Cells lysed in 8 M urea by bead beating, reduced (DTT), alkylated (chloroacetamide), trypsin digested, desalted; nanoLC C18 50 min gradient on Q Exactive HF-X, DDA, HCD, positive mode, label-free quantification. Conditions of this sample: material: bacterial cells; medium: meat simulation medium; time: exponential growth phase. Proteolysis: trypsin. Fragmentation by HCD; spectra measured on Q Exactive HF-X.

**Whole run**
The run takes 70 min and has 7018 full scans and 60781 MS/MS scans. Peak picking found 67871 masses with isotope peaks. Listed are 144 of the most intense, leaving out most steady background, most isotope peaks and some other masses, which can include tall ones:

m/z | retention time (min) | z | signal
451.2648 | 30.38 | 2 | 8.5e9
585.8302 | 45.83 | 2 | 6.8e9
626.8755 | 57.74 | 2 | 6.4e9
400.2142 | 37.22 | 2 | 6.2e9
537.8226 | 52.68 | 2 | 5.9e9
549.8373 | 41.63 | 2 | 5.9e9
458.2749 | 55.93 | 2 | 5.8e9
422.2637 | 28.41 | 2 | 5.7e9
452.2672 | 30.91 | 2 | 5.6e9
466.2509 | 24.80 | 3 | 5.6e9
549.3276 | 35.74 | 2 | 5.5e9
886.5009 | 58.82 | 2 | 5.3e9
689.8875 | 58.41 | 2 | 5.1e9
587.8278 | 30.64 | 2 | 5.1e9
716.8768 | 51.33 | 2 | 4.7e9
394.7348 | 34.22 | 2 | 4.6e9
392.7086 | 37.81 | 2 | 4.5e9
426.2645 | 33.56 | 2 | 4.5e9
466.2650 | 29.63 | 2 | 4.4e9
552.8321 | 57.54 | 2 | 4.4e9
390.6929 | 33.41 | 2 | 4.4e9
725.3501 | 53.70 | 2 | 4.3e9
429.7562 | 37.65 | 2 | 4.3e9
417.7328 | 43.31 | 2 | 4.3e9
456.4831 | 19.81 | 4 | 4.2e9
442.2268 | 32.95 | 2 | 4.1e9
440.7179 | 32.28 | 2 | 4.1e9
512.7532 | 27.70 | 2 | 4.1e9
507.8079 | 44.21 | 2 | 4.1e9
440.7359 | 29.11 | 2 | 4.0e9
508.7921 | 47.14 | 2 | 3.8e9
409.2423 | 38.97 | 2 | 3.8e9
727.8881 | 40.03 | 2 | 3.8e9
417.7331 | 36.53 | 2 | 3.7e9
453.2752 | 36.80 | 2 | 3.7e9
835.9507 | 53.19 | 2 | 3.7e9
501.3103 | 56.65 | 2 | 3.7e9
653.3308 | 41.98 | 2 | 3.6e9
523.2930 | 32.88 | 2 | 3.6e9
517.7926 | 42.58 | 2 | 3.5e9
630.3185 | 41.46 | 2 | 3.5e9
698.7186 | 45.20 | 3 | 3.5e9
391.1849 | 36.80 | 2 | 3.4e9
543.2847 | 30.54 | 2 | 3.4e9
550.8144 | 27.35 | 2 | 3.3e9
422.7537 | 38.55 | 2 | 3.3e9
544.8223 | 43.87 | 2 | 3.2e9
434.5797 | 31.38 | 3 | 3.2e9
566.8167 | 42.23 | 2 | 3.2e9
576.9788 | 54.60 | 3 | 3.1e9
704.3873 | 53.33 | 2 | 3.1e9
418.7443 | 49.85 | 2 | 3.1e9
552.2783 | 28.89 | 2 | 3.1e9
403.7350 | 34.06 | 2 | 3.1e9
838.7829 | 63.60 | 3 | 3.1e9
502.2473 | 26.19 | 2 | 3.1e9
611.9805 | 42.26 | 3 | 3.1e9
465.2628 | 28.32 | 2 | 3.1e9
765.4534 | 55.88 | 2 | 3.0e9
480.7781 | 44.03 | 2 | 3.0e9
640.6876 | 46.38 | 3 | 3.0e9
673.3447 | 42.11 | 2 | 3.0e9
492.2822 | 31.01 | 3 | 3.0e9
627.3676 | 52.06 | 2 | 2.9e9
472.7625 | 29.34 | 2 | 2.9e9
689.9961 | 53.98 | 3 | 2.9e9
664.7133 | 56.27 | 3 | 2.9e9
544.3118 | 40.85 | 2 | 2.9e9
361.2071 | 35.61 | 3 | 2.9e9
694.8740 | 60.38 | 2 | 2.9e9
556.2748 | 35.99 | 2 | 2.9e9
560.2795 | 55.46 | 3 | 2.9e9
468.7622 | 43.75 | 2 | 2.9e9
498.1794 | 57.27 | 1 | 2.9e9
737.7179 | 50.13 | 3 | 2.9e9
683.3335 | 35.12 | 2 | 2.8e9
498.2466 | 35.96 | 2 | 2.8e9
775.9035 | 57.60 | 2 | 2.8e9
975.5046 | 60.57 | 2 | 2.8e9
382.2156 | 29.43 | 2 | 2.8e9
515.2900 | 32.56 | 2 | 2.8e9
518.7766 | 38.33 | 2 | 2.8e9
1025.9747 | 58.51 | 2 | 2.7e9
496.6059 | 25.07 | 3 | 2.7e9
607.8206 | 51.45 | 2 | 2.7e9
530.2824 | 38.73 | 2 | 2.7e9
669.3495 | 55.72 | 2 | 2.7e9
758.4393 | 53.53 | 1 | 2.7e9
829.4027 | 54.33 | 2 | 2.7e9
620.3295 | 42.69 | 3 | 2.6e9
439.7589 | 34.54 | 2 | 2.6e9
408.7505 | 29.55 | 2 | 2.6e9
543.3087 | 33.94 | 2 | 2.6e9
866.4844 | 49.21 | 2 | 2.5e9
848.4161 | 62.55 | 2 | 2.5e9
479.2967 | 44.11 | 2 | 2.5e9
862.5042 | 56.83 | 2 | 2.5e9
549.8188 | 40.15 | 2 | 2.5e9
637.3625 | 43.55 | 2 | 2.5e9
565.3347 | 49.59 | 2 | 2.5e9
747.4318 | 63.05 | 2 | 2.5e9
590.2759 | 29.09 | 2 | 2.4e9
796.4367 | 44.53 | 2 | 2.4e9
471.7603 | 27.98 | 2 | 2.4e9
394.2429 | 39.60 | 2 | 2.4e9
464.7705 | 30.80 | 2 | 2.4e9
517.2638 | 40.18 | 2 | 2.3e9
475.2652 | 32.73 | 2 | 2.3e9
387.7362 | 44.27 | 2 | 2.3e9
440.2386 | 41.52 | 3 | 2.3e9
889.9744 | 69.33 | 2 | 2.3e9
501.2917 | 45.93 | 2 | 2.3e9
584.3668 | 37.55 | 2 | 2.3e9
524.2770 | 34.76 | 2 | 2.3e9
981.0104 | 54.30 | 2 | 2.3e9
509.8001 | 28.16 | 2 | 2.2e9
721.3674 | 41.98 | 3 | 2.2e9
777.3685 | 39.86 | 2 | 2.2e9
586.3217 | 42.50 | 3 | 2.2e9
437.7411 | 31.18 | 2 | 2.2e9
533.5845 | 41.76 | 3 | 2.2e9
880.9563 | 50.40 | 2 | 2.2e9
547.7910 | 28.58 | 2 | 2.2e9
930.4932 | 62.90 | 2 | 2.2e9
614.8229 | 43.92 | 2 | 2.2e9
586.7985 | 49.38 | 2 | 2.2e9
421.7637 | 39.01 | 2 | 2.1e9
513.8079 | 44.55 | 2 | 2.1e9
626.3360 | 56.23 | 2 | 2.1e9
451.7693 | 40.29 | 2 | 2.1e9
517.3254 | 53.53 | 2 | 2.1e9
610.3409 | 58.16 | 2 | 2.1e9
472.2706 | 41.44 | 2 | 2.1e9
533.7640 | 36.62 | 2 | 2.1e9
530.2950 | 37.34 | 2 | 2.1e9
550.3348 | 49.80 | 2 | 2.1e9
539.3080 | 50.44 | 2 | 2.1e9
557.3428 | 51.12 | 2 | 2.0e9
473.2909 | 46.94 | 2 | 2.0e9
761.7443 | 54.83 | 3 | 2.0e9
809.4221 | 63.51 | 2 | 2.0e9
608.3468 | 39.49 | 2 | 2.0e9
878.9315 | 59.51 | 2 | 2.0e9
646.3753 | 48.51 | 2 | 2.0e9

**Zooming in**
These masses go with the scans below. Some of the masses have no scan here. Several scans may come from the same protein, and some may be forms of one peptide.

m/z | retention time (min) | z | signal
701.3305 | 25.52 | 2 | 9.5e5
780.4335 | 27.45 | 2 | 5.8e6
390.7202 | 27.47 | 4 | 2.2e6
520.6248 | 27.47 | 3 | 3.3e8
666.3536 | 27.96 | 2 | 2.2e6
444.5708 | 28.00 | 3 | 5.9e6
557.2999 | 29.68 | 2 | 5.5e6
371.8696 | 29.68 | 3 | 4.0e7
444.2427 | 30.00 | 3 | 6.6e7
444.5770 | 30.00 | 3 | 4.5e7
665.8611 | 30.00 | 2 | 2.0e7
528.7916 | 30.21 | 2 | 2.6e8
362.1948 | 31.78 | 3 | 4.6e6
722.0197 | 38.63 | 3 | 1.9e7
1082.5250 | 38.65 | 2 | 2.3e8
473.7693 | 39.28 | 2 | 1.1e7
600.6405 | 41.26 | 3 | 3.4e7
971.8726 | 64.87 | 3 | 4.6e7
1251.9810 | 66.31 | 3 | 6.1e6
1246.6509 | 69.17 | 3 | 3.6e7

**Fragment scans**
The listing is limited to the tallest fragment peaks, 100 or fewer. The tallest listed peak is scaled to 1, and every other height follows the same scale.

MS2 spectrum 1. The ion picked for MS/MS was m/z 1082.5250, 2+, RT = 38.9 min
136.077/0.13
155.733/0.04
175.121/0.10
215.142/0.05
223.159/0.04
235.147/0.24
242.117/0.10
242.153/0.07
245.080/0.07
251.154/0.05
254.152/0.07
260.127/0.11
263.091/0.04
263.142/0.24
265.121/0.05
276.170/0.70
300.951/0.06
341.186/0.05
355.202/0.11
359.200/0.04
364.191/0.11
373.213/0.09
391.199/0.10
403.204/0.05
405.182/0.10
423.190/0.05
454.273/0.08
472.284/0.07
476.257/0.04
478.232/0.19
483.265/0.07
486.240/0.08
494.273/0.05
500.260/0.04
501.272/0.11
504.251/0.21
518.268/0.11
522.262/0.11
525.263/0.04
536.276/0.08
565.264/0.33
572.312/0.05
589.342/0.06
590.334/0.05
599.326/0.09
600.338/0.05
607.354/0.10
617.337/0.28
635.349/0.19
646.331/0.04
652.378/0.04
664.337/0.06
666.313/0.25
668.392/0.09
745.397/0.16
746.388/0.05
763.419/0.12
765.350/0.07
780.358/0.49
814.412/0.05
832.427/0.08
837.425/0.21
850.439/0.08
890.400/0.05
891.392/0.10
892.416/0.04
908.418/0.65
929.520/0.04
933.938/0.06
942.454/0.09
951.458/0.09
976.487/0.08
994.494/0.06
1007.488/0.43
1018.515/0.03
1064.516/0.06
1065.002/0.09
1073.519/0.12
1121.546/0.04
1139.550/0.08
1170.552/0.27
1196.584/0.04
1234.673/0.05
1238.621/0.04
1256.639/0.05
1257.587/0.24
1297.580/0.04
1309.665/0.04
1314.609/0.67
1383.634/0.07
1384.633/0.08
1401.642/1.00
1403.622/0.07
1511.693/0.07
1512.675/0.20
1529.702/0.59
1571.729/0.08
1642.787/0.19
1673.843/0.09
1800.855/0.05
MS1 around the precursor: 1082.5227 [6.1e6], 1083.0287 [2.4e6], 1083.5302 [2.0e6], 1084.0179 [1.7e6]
Candidates:
* VYTGTLQSGSYVQNTSSDTR, probability 0.99
Peak assignments: y13 1401.642, y2 276.170, y12 1314.609, y8 908.418, y14 1529.702, y7 780.358, y9 1007.488, y5 565.264, b6-18 617.337, y10 1170.552, y6 666.313, b2 263.142, a2 235.147, y11 1257.587, b5-18 504.251, y14-17 1512.675, y4 478.232, y15 1642.787, b6 635.349, b7-18 745.397, imm. Y 136.077, prec-18^2 1073.519, b5 522.262, int(TGT) 260.127, b3 364.191, y8-17 891.392, int(TGT-18) 242.117, y1 175.121, a6 607.354, y3 391.199, y18^2 951.458, int(TGTL) 373.213, y18-18^2 942.454, y13-18 13C 1384.633, b10-18 976.487, b8 850.439, b8-18 832.427, b11-18 1139.550, y14-18 1511.693, int(LQ) 242.153, y13-18 1383.634, y14^2 765.350, b10 994.494, int(YT) 265.121, b12 1256.639, b4-18 403.204, y17 1800.855, int(YTGT) 423.190, int(TL) 215.142, y8-18 890.400, b7-17 746.388, y17-17^2 892.416, y12-17 1297.580, b12-18 1238.621

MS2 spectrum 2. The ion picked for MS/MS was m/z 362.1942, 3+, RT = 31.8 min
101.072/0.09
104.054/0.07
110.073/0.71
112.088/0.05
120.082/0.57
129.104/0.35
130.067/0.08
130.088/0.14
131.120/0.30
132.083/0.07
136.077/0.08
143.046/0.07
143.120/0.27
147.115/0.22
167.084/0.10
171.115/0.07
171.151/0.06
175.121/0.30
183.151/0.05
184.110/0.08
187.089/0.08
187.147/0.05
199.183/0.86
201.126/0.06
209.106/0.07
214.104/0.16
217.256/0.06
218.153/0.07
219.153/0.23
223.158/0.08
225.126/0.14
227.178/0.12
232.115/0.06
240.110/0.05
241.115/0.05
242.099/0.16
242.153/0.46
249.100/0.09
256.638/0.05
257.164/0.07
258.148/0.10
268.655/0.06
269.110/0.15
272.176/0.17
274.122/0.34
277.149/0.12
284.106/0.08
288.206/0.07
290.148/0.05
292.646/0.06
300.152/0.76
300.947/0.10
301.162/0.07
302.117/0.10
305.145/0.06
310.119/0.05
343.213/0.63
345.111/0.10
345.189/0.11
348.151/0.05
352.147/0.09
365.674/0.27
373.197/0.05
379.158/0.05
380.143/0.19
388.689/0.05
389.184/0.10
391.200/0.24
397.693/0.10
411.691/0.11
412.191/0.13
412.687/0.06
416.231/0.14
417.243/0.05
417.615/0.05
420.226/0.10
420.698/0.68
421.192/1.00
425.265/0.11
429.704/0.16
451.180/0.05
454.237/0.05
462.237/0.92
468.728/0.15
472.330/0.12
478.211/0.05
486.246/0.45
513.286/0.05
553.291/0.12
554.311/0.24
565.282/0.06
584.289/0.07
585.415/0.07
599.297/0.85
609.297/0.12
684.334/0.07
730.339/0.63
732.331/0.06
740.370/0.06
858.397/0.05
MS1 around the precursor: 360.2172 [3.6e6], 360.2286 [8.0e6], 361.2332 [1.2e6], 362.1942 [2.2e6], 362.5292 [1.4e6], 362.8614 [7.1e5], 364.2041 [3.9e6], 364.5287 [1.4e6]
Candidates:
* LLQMHATS(+27.99)R, probability 0.85
Peak assignments: y7-17^2 421.192, y4 462.237, a2 199.183, y5 599.297, y5^2 300.152, imm. H 110.073, y7-18^2 420.698, y6 730.339, int(LQ) 242.153, y8^2 486.246, y1 175.121, y6^2 365.674, y3 391.200, y7^2 429.704, int(MH) 269.110, b2 227.178, imm. Q 101.072, imm. M 104.054, int(HA) 209.106, int(MH-28) 241.115, int(LQM) 373.197, y2 290.148, imm. R-17 112.088, y7 858.397

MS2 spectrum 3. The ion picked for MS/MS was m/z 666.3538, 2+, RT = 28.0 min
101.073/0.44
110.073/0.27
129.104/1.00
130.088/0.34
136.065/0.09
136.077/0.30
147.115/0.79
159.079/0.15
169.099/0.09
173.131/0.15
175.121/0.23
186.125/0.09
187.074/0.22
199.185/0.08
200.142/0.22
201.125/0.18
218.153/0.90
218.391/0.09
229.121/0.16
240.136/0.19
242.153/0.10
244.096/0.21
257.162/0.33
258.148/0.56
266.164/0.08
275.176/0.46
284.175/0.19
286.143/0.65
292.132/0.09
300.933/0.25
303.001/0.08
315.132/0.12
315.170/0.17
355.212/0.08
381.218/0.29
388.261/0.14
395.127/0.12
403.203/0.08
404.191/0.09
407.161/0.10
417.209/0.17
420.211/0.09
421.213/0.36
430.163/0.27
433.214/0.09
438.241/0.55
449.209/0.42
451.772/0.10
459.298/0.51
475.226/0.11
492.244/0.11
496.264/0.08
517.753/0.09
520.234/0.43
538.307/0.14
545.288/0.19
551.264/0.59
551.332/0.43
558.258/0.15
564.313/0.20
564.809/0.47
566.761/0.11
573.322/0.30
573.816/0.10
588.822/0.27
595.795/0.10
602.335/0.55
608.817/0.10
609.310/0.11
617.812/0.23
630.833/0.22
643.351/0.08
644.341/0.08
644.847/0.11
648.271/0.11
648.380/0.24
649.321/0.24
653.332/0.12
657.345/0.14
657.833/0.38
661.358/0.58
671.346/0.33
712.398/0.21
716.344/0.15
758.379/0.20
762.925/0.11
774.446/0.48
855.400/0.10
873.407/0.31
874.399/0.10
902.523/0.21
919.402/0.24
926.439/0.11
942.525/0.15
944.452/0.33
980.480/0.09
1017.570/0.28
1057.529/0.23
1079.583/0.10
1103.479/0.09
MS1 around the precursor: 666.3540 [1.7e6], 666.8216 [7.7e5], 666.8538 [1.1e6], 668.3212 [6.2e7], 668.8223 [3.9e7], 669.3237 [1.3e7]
Candidates:
* ADQDKLSN(+0.98)AIQK, probability 0.99
Peak assignments: y1-18 129.104, y1 147.115, y6 661.358, y2-17 258.148, y4 459.298, y7 774.446, y10-17^2 564.809, y2 275.176, imm. Q 101.073, prec-17^2 657.833, y1-17 130.088, b6 671.346, b9 944.452, y2-18 257.162, b8 873.407, y10^2 573.322, y9 1017.570, b4 430.163, b10 1057.529, b2 187.074, y11^2 630.833, b7 758.379, y10-18^2 564.313, b5 558.258, a2 159.079, y3 388.261, prec-18^2 657.345, b3 315.132, b6-18 653.332, b9-18 926.439, b8-18 855.400, y8^2 451.772, y6-17 644.341, y6-18 643.351

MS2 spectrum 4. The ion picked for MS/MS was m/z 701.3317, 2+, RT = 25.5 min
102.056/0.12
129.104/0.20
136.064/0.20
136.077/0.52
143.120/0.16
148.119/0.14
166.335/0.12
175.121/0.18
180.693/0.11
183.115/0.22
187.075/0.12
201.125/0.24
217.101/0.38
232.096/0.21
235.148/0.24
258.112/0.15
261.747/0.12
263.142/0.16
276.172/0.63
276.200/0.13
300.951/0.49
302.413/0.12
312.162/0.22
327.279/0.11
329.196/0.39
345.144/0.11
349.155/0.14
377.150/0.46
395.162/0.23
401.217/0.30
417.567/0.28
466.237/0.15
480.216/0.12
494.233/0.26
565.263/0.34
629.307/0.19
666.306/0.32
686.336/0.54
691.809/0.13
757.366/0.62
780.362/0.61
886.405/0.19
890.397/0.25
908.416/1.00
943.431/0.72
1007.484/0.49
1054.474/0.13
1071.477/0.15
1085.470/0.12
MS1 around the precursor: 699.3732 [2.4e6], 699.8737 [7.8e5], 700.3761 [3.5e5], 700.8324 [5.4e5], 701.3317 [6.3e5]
Against scan 1, this peptide measures about 762.39 Da lighter. Recurring here: that scan's y1, y2, y5, y6, y7, y8 and y9.
Candidates:
* SGSYVQNTSSDTR, probability 0.90
Peak assignments: y8 908.416, y2 276.172, y7 780.362, imm. Y 136.077, y9 1007.484, b4-18 377.150, y5 565.263, y6 666.306, b5 494.233, y8-18 890.397, int(YV-28) 235.148, b4 395.162, b3 232.096, y11^2 629.307, y1 175.121, int(YV) 263.142, a5 466.237

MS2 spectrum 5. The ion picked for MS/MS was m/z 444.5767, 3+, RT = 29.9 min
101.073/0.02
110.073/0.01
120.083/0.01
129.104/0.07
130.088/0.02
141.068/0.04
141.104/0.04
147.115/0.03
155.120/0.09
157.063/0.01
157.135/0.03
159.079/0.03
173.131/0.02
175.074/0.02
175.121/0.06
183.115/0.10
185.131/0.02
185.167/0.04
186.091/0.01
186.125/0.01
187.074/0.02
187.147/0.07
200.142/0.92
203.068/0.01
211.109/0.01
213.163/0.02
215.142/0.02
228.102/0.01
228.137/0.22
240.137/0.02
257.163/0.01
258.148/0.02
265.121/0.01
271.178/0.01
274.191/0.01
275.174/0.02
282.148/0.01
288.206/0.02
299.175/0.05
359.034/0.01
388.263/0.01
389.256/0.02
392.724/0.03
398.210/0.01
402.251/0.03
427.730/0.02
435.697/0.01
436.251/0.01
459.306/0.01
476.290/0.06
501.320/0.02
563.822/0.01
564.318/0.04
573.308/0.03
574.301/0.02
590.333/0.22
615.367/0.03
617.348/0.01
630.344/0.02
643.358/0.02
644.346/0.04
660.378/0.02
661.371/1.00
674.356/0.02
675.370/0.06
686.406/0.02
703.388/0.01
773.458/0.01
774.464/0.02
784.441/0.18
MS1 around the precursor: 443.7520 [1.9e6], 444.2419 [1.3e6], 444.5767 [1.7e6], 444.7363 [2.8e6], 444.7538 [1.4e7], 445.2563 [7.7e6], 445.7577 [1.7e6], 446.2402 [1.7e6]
Candidates:
* ADQDKLSNAIQK as its M+1 isotope, probability 0.90
Peak assignments: y1-18 129.104, y10-17^2 564.318, y1 147.115, a2 159.079, b2 187.074, y6 660.378, y2-17 258.148, y6-17 643.358, imm. Q 101.073, y2 275.174, y7 13C 774.464, y11^2 630.344, y1-17 130.088, y4 459.306, y10-18^2 563.822, y2-18 257.163, y7 773.458, y3 388.263

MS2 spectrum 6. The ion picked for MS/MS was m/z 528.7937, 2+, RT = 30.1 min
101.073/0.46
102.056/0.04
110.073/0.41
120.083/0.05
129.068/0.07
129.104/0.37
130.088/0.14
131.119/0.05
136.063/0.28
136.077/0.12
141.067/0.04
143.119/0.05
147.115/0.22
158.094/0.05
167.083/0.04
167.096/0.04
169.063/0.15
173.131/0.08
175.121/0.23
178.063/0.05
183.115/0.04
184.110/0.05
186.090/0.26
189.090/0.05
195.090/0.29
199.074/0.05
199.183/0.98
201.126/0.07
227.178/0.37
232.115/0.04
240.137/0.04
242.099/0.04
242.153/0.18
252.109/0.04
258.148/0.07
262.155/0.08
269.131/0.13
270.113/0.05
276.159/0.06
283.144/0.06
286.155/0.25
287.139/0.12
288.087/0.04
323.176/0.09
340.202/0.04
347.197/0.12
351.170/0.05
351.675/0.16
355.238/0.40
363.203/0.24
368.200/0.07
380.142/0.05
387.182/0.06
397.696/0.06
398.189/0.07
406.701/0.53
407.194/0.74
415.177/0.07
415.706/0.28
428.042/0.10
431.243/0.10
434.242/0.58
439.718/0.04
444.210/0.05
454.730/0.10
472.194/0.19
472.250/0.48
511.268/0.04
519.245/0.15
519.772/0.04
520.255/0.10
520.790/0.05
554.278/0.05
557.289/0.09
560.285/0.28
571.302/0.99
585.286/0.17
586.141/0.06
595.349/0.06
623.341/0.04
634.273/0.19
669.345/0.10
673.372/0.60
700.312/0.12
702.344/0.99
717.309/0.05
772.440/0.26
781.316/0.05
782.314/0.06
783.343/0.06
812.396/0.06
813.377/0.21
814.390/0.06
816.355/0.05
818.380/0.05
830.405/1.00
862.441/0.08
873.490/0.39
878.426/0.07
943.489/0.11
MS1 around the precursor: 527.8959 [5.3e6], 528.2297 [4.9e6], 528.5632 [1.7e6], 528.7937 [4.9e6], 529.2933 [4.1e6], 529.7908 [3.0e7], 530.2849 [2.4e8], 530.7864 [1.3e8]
Against scan 2, the neutral mass is about 27.99 Da lighter. The peaks in common include scan 2's b2 and y1. Shifted by that mass, divided by the ion's charge: that scan's y2 to 262.155, y3 to 363.203, y4 to 434.242, y5 to 571.302, y5^2 to 286.155.
Candidates:
* LLQMHATSR, probability 0.99
Peak assignments: y7 830.405, y5 571.302, y6 702.344, a2 199.183, y7-17^2 407.194, y4 434.242, y7-18^2 406.701, y8^2 472.250, imm. Q 101.073, imm. H 110.073, b3 355.238, b2 227.178, y7^2 415.706, y5^2 286.155, y3 363.203, y1 175.121, y7-17 813.377, int(LQ) 242.153, y6^2 351.675, y8 943.489, y2 262.155, y7-18 812.396, a5 595.349, y5-17 554.278, int(TS) 189.090, y1-17 158.094, b5 623.341
Probable second peptide in the scan: HGGYGLDTM(+15.99)DGDAEK (3+, m/z 527.90): y1 147.115, b2 195.090, y2 276.159, y3 347.197, b4 415.177, y5 519.245, b6 585.286, y6 634.273, b7 700.312, y7 781.316

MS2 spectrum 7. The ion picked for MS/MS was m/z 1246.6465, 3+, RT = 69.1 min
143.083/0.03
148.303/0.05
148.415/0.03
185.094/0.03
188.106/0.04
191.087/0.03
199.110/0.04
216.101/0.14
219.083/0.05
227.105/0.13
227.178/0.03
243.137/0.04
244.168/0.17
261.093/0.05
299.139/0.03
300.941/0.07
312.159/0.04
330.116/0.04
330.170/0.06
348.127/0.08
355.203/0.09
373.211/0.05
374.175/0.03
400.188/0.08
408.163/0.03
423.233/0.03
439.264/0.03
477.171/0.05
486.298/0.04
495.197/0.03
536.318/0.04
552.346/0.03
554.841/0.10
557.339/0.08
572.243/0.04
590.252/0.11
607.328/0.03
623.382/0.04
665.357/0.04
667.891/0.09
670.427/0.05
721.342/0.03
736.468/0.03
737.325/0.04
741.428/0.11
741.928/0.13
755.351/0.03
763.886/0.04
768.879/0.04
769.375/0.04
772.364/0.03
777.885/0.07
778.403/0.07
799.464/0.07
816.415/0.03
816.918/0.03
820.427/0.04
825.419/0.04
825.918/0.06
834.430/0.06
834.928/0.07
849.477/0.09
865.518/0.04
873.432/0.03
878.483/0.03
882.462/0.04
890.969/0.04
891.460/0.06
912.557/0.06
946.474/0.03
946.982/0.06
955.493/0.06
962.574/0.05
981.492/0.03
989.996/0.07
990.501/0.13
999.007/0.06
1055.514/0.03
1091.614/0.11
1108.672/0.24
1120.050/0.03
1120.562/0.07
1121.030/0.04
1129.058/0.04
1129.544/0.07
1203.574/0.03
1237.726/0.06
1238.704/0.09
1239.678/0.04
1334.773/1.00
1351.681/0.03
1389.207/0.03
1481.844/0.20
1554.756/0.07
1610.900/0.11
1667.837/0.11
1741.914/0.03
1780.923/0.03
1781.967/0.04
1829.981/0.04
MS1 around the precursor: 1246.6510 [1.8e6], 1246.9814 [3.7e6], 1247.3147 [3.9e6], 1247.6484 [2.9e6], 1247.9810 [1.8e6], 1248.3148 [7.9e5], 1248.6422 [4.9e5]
Candidates:
* NTTTGDSLTAVDHQLILESMEFPEPVIELAIEPK, probability 0.99
Peak assignments: y12 1334.773, y10 1108.672, y13 1481.844, y2 244.168, b2 216.101, y13^2 13C 741.928, b19-17^2 990.501, int(PE) 227.105, y14 1610.900, b16 1667.837, y13^2 741.428, b6 590.252, y10^2 554.841, y12^2 667.891, y3-18 355.203, int(ESM) 348.127, y5 557.339, b4-18 400.188, b16^2 13C 834.928, b15^2 777.885, b19-18^2 989.996, b15 1554.756, y7 799.464, b16^2 834.430, y8 912.557, b16-17^2 825.918, b18-17^2 946.982, b19^2 999.007, int(LES) 330.170, b18^2 955.493, y11 1237.726, y3 373.211, int(ME) 261.093, y6 670.427, int(SM) 219.083, int(ESME) 477.171, int(PEPVIE) 665.357, a2 188.106, b21^2 1129.058, int(LES-18) 312.159, int(LE) 243.137, int(ESM-18) 330.116, b17^2 890.969, int(PVIELA) 623.382, int(PE-28) 199.110, b6-18 572.243, b17-17^2 882.462, b16-18^2 825.419, int(PEPVI) 536.318, b15-17^2 769.375, y4 486.298, b15-18^2 768.879, b3-18 299.139, int(PEPV) 423.233, int(MEF) 408.163, int(EFP) 374.175, int(EPVI) 439.264, int(LI) 227.178, int(SMEF) 495.197, b14^2 721.342, b21-18^2 1120.050, b20-18^2 1055.514, b17 1780.923, b18-18^2 946.474, b8-18 772.364, int(SM-28) 191.087, int(PVIEL) 552.346, y15 1741.914

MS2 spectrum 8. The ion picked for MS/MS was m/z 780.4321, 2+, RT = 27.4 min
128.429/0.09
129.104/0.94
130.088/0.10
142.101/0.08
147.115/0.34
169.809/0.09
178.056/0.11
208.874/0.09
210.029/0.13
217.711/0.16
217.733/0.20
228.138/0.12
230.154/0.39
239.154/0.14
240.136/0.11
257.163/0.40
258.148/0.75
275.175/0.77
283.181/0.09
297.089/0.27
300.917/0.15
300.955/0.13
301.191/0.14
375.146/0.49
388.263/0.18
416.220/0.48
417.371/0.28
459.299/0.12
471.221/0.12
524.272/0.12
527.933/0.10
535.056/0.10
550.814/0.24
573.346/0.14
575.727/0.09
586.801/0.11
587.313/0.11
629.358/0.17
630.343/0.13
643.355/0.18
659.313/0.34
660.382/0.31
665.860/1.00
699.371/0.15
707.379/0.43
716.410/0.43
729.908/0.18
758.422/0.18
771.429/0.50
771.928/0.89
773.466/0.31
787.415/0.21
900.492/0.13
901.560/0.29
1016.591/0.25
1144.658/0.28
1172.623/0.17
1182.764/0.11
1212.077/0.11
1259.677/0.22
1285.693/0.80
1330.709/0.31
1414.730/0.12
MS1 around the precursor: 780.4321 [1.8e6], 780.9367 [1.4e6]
Compared with scan 3, this peptide measures about 228.16 Da heavier. The peaks in common include that scan's y1, y2, y3 and y4. Moved by the same mass: that scan's b9 to 1172.623 (b11 here), b10 to 1285.693 (b12 here).
Candidates:
* TKADQDKLSNAIQK, probability 0.99
Peak assignments: y12^2 665.860, y1-18 129.104, prec-17^2 771.928, b12 1285.693, y2 275.175, y2-17 258.148, prec-18^2 771.429, b4 416.220, b13^2 707.379, y2-18 257.163, b2 230.154, y1 147.115, b6 659.313, y7 773.466, y12 1330.709, y6 660.382, y8 901.560, y10 1144.658, y9 1016.591, y11 1259.677, b7 787.415, y13^2 729.908, b12^2 643.355, y3 388.263, b11 1172.623, y5 573.346, b3 301.191, b8 900.492, y11^2 630.343, y4 459.299, b11^2 586.801, y1-17 130.088, b3-18 283.181

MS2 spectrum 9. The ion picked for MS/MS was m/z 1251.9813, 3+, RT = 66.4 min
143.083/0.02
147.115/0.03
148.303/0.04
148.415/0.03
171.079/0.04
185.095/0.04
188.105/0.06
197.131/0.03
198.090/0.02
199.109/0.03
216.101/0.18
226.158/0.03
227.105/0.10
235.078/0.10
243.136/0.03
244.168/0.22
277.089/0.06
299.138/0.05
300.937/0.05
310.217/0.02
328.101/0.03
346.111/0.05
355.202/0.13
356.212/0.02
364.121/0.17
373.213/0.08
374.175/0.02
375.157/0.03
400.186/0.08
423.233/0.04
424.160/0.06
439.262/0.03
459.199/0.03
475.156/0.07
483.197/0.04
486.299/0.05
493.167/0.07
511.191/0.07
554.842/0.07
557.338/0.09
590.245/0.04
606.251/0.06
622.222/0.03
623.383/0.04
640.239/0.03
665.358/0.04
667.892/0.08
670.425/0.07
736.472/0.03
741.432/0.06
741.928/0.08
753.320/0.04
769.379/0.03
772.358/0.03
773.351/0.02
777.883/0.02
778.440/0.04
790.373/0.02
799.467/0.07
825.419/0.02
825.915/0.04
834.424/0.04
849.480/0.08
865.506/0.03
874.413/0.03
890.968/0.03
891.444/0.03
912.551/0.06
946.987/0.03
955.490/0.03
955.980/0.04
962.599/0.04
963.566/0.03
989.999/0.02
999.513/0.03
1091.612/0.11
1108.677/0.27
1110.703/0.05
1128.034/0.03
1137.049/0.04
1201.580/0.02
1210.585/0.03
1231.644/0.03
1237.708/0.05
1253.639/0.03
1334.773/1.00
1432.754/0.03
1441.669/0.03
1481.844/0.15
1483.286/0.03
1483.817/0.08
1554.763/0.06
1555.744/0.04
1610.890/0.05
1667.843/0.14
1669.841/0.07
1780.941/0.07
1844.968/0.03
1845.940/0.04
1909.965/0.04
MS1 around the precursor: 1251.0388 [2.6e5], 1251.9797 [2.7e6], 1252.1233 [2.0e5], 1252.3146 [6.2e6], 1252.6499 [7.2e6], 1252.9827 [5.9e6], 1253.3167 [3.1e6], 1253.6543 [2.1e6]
Relative to scan 7, the neutral mass is about 16.00 Da heavier. Recurring here: scan 7's y10, y10^2, y11, y12, y12^2, y13, y13^2 and y14. Moved by the same mass, divided by the ion's charge: that scan's b21^2 to 1137.049.
Candidates:
* NTTTGDSLTAVDHQLILESM(+15.99)EFPEPVIELAIEPK, probability 0.99
Peak assignments: y12 1334.773, y10 1108.677, y2 244.168, b2 216.101, int(ESM(+15.99)) 364.121, y13 1481.844, b16 1667.843, y3-18 355.202, int(SM(+15.99)) 235.078, int(PE) 227.105, y5 557.338, y13^2 13C 741.928, b4-18 400.186, y3 373.213, y12^2 667.892, int(SM(+15.99)EF) 511.191, y10^2 554.842, int(ESM(+15.99)E) 493.167, y6 670.425, b17 1780.941, y7 799.467, int(M(+15.99)E) 277.089, int(M(+15.99)EF) 424.160, a2 188.105, b15 1554.763, y13^2 741.432, y8 912.551, y4 486.299, y14 1610.890, y11 1237.708, b3-18 299.138, int(ESM(+15.99)-18) 346.111, b21^2 1137.049, int(PVIELA) 623.383, b18 1909.965, b16-17^2 825.915, b16^2 834.424, b6 590.245, int(PEPVIE) 665.358, int(PE-28) 199.109, int(LE) 243.136, b14 1441.669, int(EPVI) 439.262, b8-18 772.358, y1 147.115, int(PV) 197.131, b21-18^2 1128.034, b18^2 955.490, b17^2 890.968, b18-17^2 946.987, int(TTGD) 375.157, b22^2 1210.585, y16 1844.968, y2-18 226.158, b16-18^2 825.419, int(PVI) 310.217, b8 790.373, b15^2 777.883, b2-18 198.090, b22-18^2 1201.580, b19-18^2 989.999, int(EFP) 374.175

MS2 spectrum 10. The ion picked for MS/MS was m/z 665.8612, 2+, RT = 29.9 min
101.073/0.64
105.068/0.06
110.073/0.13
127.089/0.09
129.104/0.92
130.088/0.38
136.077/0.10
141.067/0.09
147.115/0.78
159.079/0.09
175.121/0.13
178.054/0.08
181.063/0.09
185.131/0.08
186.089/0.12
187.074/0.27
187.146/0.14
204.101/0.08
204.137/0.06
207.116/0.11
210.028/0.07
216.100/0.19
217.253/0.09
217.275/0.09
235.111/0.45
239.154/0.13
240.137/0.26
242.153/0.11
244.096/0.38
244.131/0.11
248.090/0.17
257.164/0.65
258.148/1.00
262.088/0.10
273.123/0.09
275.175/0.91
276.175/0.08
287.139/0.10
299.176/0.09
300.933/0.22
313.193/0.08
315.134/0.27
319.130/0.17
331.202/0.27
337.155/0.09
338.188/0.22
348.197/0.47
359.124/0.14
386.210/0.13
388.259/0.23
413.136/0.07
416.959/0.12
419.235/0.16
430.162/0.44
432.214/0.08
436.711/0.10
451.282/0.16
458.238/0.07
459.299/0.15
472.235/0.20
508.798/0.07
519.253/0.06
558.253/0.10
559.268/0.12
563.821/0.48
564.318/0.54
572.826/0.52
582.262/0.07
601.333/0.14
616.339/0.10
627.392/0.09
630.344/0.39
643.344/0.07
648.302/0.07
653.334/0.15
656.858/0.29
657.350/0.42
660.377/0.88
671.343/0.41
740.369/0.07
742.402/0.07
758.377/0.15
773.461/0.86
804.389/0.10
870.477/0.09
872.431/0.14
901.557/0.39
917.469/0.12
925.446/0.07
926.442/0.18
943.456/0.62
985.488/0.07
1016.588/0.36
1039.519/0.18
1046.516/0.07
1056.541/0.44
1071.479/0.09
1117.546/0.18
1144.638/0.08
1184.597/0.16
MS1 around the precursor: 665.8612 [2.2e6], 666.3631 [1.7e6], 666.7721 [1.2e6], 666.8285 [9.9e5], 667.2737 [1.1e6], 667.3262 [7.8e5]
Compared with scan 3, the neutral mass is about 0.99 Da lighter. Recurring here: scan 3's b4, b5, b6, b7, y1, y2, y3 and y4. Moved by the same mass: scan 3's b8 to 872.431, b9 to 943.456, b10 to 1056.541, y6 to 660.377, y7 to 773.461.
Candidates:
* ADQDKLSNAIQK, probability 0.99
Peak assignments: y2-17 258.148, y1-18 129.104, y2 275.175, y6 660.377, y7 773.461, y1 147.115, y2-18 257.164, imm. Q 101.073, b9 943.456, y10-17^2 564.318, y10^2 572.826, y10-18^2 563.821, b4 430.162, b10 1056.541, prec-17^2 657.350, b6 671.343, y11^2 630.344, y8 901.557, int(DQ) 244.096, y1-17 130.088, y9 1016.588, prec-18^2 656.858, b2 187.074, b3 315.134, y3 388.259, b9^2 472.235, int(DQ-28) 216.100, b10-17 1039.519, b9-17 926.442, b11 1184.597, y8^2 451.282, y4 459.299, b6-18 653.334, b7 758.377, b8 872.431, int(DQD) 359.124, int(LSNA) 386.210, int(NA) 186.089, int(IQ) 242.153, int(DK) 244.131, b5 558.253, a3 287.139, b8^2 436.711, int(SNA) 273.123, int(NAI) 299.176, a2 159.079, int(AI) 185.131, int(AIQ) 313.193, y10 1144.638, y6-17 643.344, b4-17 413.136, b9-18 925.446, b7-18 740.369, y9^2 508.798

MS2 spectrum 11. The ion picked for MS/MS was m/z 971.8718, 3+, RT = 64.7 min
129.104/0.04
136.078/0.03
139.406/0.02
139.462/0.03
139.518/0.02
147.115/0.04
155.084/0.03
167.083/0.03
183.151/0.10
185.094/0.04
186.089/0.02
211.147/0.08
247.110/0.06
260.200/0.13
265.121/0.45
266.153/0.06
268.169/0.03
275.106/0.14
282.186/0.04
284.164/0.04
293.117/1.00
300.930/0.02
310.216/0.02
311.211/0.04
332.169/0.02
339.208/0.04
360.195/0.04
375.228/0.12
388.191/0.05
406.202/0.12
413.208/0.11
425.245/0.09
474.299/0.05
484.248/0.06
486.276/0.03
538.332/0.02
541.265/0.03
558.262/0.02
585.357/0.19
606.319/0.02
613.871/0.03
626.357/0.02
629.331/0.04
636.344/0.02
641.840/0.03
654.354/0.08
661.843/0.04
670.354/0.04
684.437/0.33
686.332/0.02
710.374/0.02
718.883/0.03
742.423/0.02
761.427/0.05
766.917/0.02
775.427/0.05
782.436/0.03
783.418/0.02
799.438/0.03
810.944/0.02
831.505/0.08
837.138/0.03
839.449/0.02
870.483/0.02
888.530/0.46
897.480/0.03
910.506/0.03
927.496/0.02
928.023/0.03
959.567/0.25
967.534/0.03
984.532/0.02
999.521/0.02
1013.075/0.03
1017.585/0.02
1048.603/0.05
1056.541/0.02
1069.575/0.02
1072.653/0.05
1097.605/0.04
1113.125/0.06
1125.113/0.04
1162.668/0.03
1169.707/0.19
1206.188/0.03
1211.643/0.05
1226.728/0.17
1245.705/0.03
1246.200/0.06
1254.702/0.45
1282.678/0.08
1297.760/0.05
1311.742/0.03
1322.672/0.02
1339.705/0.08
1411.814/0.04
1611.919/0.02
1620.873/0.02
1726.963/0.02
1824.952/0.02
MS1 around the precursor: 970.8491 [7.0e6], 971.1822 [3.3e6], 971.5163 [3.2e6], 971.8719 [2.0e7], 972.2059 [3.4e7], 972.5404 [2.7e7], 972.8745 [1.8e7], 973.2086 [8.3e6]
Candidates:
* EYIPSVEAGLKDSLNAGPLAGFPLVDLK, probability 0.99
Peak assignments: b2 293.117, y8 888.530, y25^2 1254.702, a2 265.121, y6 684.437, y9 959.567, y11^2 585.357, y11 1169.707, y12 1226.728, b2-18 275.106, y2 260.200, b3 406.202, y3 375.228, int(PSVE) 413.208, int(IP-28) 183.151, int(PLVD) 425.245, y7 831.505, int(IP) 211.147, int(PSVEA) 484.248, int(PSV-18) 266.153, y22^2 1113.125, y25-17^2 1246.200, y10 1072.653, b3-18 388.191, b24-18^2 1211.643, y21^2 1048.603, y4 474.299, y13 1297.760, y1-18 129.104, y1 147.115, int(PS) 185.094, int(PSV) 284.164, y14 1411.814, int(AGPL) 339.208, int(PLA) 282.186, int(PSVEAG) 541.265, y25-18^2 1245.705, int(GPL) 268.169, y24^2 1206.188, y12^2 613.871, y18^2 928.023, int(GP) 155.084, int(PLAGF) 486.276, int(PS-18) 167.083, y23^2 1162.668, imm. Y 136.078, y17 1726.963, y16 1611.919, int(NA) 186.089, int(PLV) 310.216, int(PLVDL) 538.332

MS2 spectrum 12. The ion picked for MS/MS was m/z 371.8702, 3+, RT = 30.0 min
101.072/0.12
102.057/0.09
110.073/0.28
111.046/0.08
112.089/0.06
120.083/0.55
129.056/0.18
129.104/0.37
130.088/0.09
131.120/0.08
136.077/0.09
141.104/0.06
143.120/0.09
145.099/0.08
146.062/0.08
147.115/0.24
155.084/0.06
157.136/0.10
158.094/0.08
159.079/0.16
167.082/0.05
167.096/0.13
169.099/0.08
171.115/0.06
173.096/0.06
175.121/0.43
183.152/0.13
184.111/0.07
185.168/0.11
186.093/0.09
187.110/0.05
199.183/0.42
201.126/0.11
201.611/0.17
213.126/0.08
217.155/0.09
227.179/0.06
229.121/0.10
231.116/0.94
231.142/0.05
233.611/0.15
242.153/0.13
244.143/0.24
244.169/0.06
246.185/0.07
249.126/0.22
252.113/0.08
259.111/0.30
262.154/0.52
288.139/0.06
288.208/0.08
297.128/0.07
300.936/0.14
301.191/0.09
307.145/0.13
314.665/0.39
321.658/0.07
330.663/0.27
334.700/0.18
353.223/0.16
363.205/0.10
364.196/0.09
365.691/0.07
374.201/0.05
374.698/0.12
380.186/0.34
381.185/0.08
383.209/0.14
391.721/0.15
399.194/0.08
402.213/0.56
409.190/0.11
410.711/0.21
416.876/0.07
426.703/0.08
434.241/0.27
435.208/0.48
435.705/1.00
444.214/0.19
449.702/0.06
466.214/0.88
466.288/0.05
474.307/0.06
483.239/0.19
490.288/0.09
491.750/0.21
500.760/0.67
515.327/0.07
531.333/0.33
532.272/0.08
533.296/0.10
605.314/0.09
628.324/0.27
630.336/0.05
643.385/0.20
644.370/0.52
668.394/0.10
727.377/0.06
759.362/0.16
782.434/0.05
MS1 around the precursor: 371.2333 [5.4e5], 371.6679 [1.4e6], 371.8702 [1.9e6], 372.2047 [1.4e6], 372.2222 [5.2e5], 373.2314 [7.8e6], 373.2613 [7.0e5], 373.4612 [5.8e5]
Relative to scan 6, this peptide measures about 57.02 Da heavier. The peaks in common include that scan's b2, y1, y2, y3 and y4. Shifted by that mass, divided by the ion's charge: scan 6's y5 to 628.324, y5^2 to 314.665, y6 to 759.362, y6^2 to 380.186, y7^2 to 444.214.
Candidates:
* LLQMH(+57.02)ATSR, probability 0.90
Peak assignments: y7-17^2 435.705, y8^2 500.760, y2 262.154, y7-18^2 435.208, y1 175.121, a2 199.183, y5^2 314.665, y6^2 380.186, imm. H 110.073, y5 628.324, y4 434.241, y2-18 244.143, y8-18^2 491.750, y7^2 444.214, y6 759.362, imm. Q 101.072, y3 363.205, y1-17 158.094, b2 227.179, imm. R-17 112.089

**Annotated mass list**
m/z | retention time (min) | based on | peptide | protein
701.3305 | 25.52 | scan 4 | SGSYVQNTSSDTR | fusA
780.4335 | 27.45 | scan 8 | TKADQDKLSNAIQK | fusA
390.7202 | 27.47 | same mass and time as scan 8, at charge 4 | TKADQDKLSNAIQK | fusA
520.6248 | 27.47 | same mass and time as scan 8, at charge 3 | TKADQDKLSNAIQK | fusA
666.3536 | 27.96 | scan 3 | ADQDKLSN(+0.98)AIQK | fusA
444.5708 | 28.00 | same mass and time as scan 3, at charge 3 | ADQDKLSN(+0.98)AIQK | fusA
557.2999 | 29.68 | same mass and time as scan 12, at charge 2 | LLQMH(+57.02)ATSR | fusA
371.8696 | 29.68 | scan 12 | LLQMH(+57.02)ATSR | fusA
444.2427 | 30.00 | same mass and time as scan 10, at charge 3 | ADQDKLSNAIQK | fusA
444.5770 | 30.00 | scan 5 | ADQDKLSNAIQK as its M+1 isotope | fusA
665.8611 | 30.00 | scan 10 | ADQDKLSNAIQK | fusA
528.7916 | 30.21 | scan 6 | LLQMHATSR | fusA
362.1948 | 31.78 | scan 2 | LLQMHATS(+27.99)R | fusA
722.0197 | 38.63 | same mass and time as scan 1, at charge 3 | VYTGTLQSGSYVQNTSSDTR | fusA
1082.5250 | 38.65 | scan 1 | VYTGTLQSGSYVQNTSSDTR | fusA
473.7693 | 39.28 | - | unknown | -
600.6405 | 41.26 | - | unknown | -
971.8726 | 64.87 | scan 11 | EYIPSVEAGLKDSLNAGPLAGFPLVDLK | fusA
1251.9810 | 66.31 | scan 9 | NTTTGDSLTAVDHQLILESM(+15.99)EFPEPVIELAIEPK | fusA
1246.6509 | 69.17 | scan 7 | NTTTGDSLTAVDHQLILESMEFPEPVIELAIEPK | fusA

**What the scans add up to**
- Scans 1, 2, 3, 4, 5, 6, 7, 8, 9, 10, 11 and 12: 7 peptides of Elongation factor G (fusA, A0AB35FZQ1). These scans cover residues 339-358, 364-372, 391-438 and 545-572 of its 703 residues.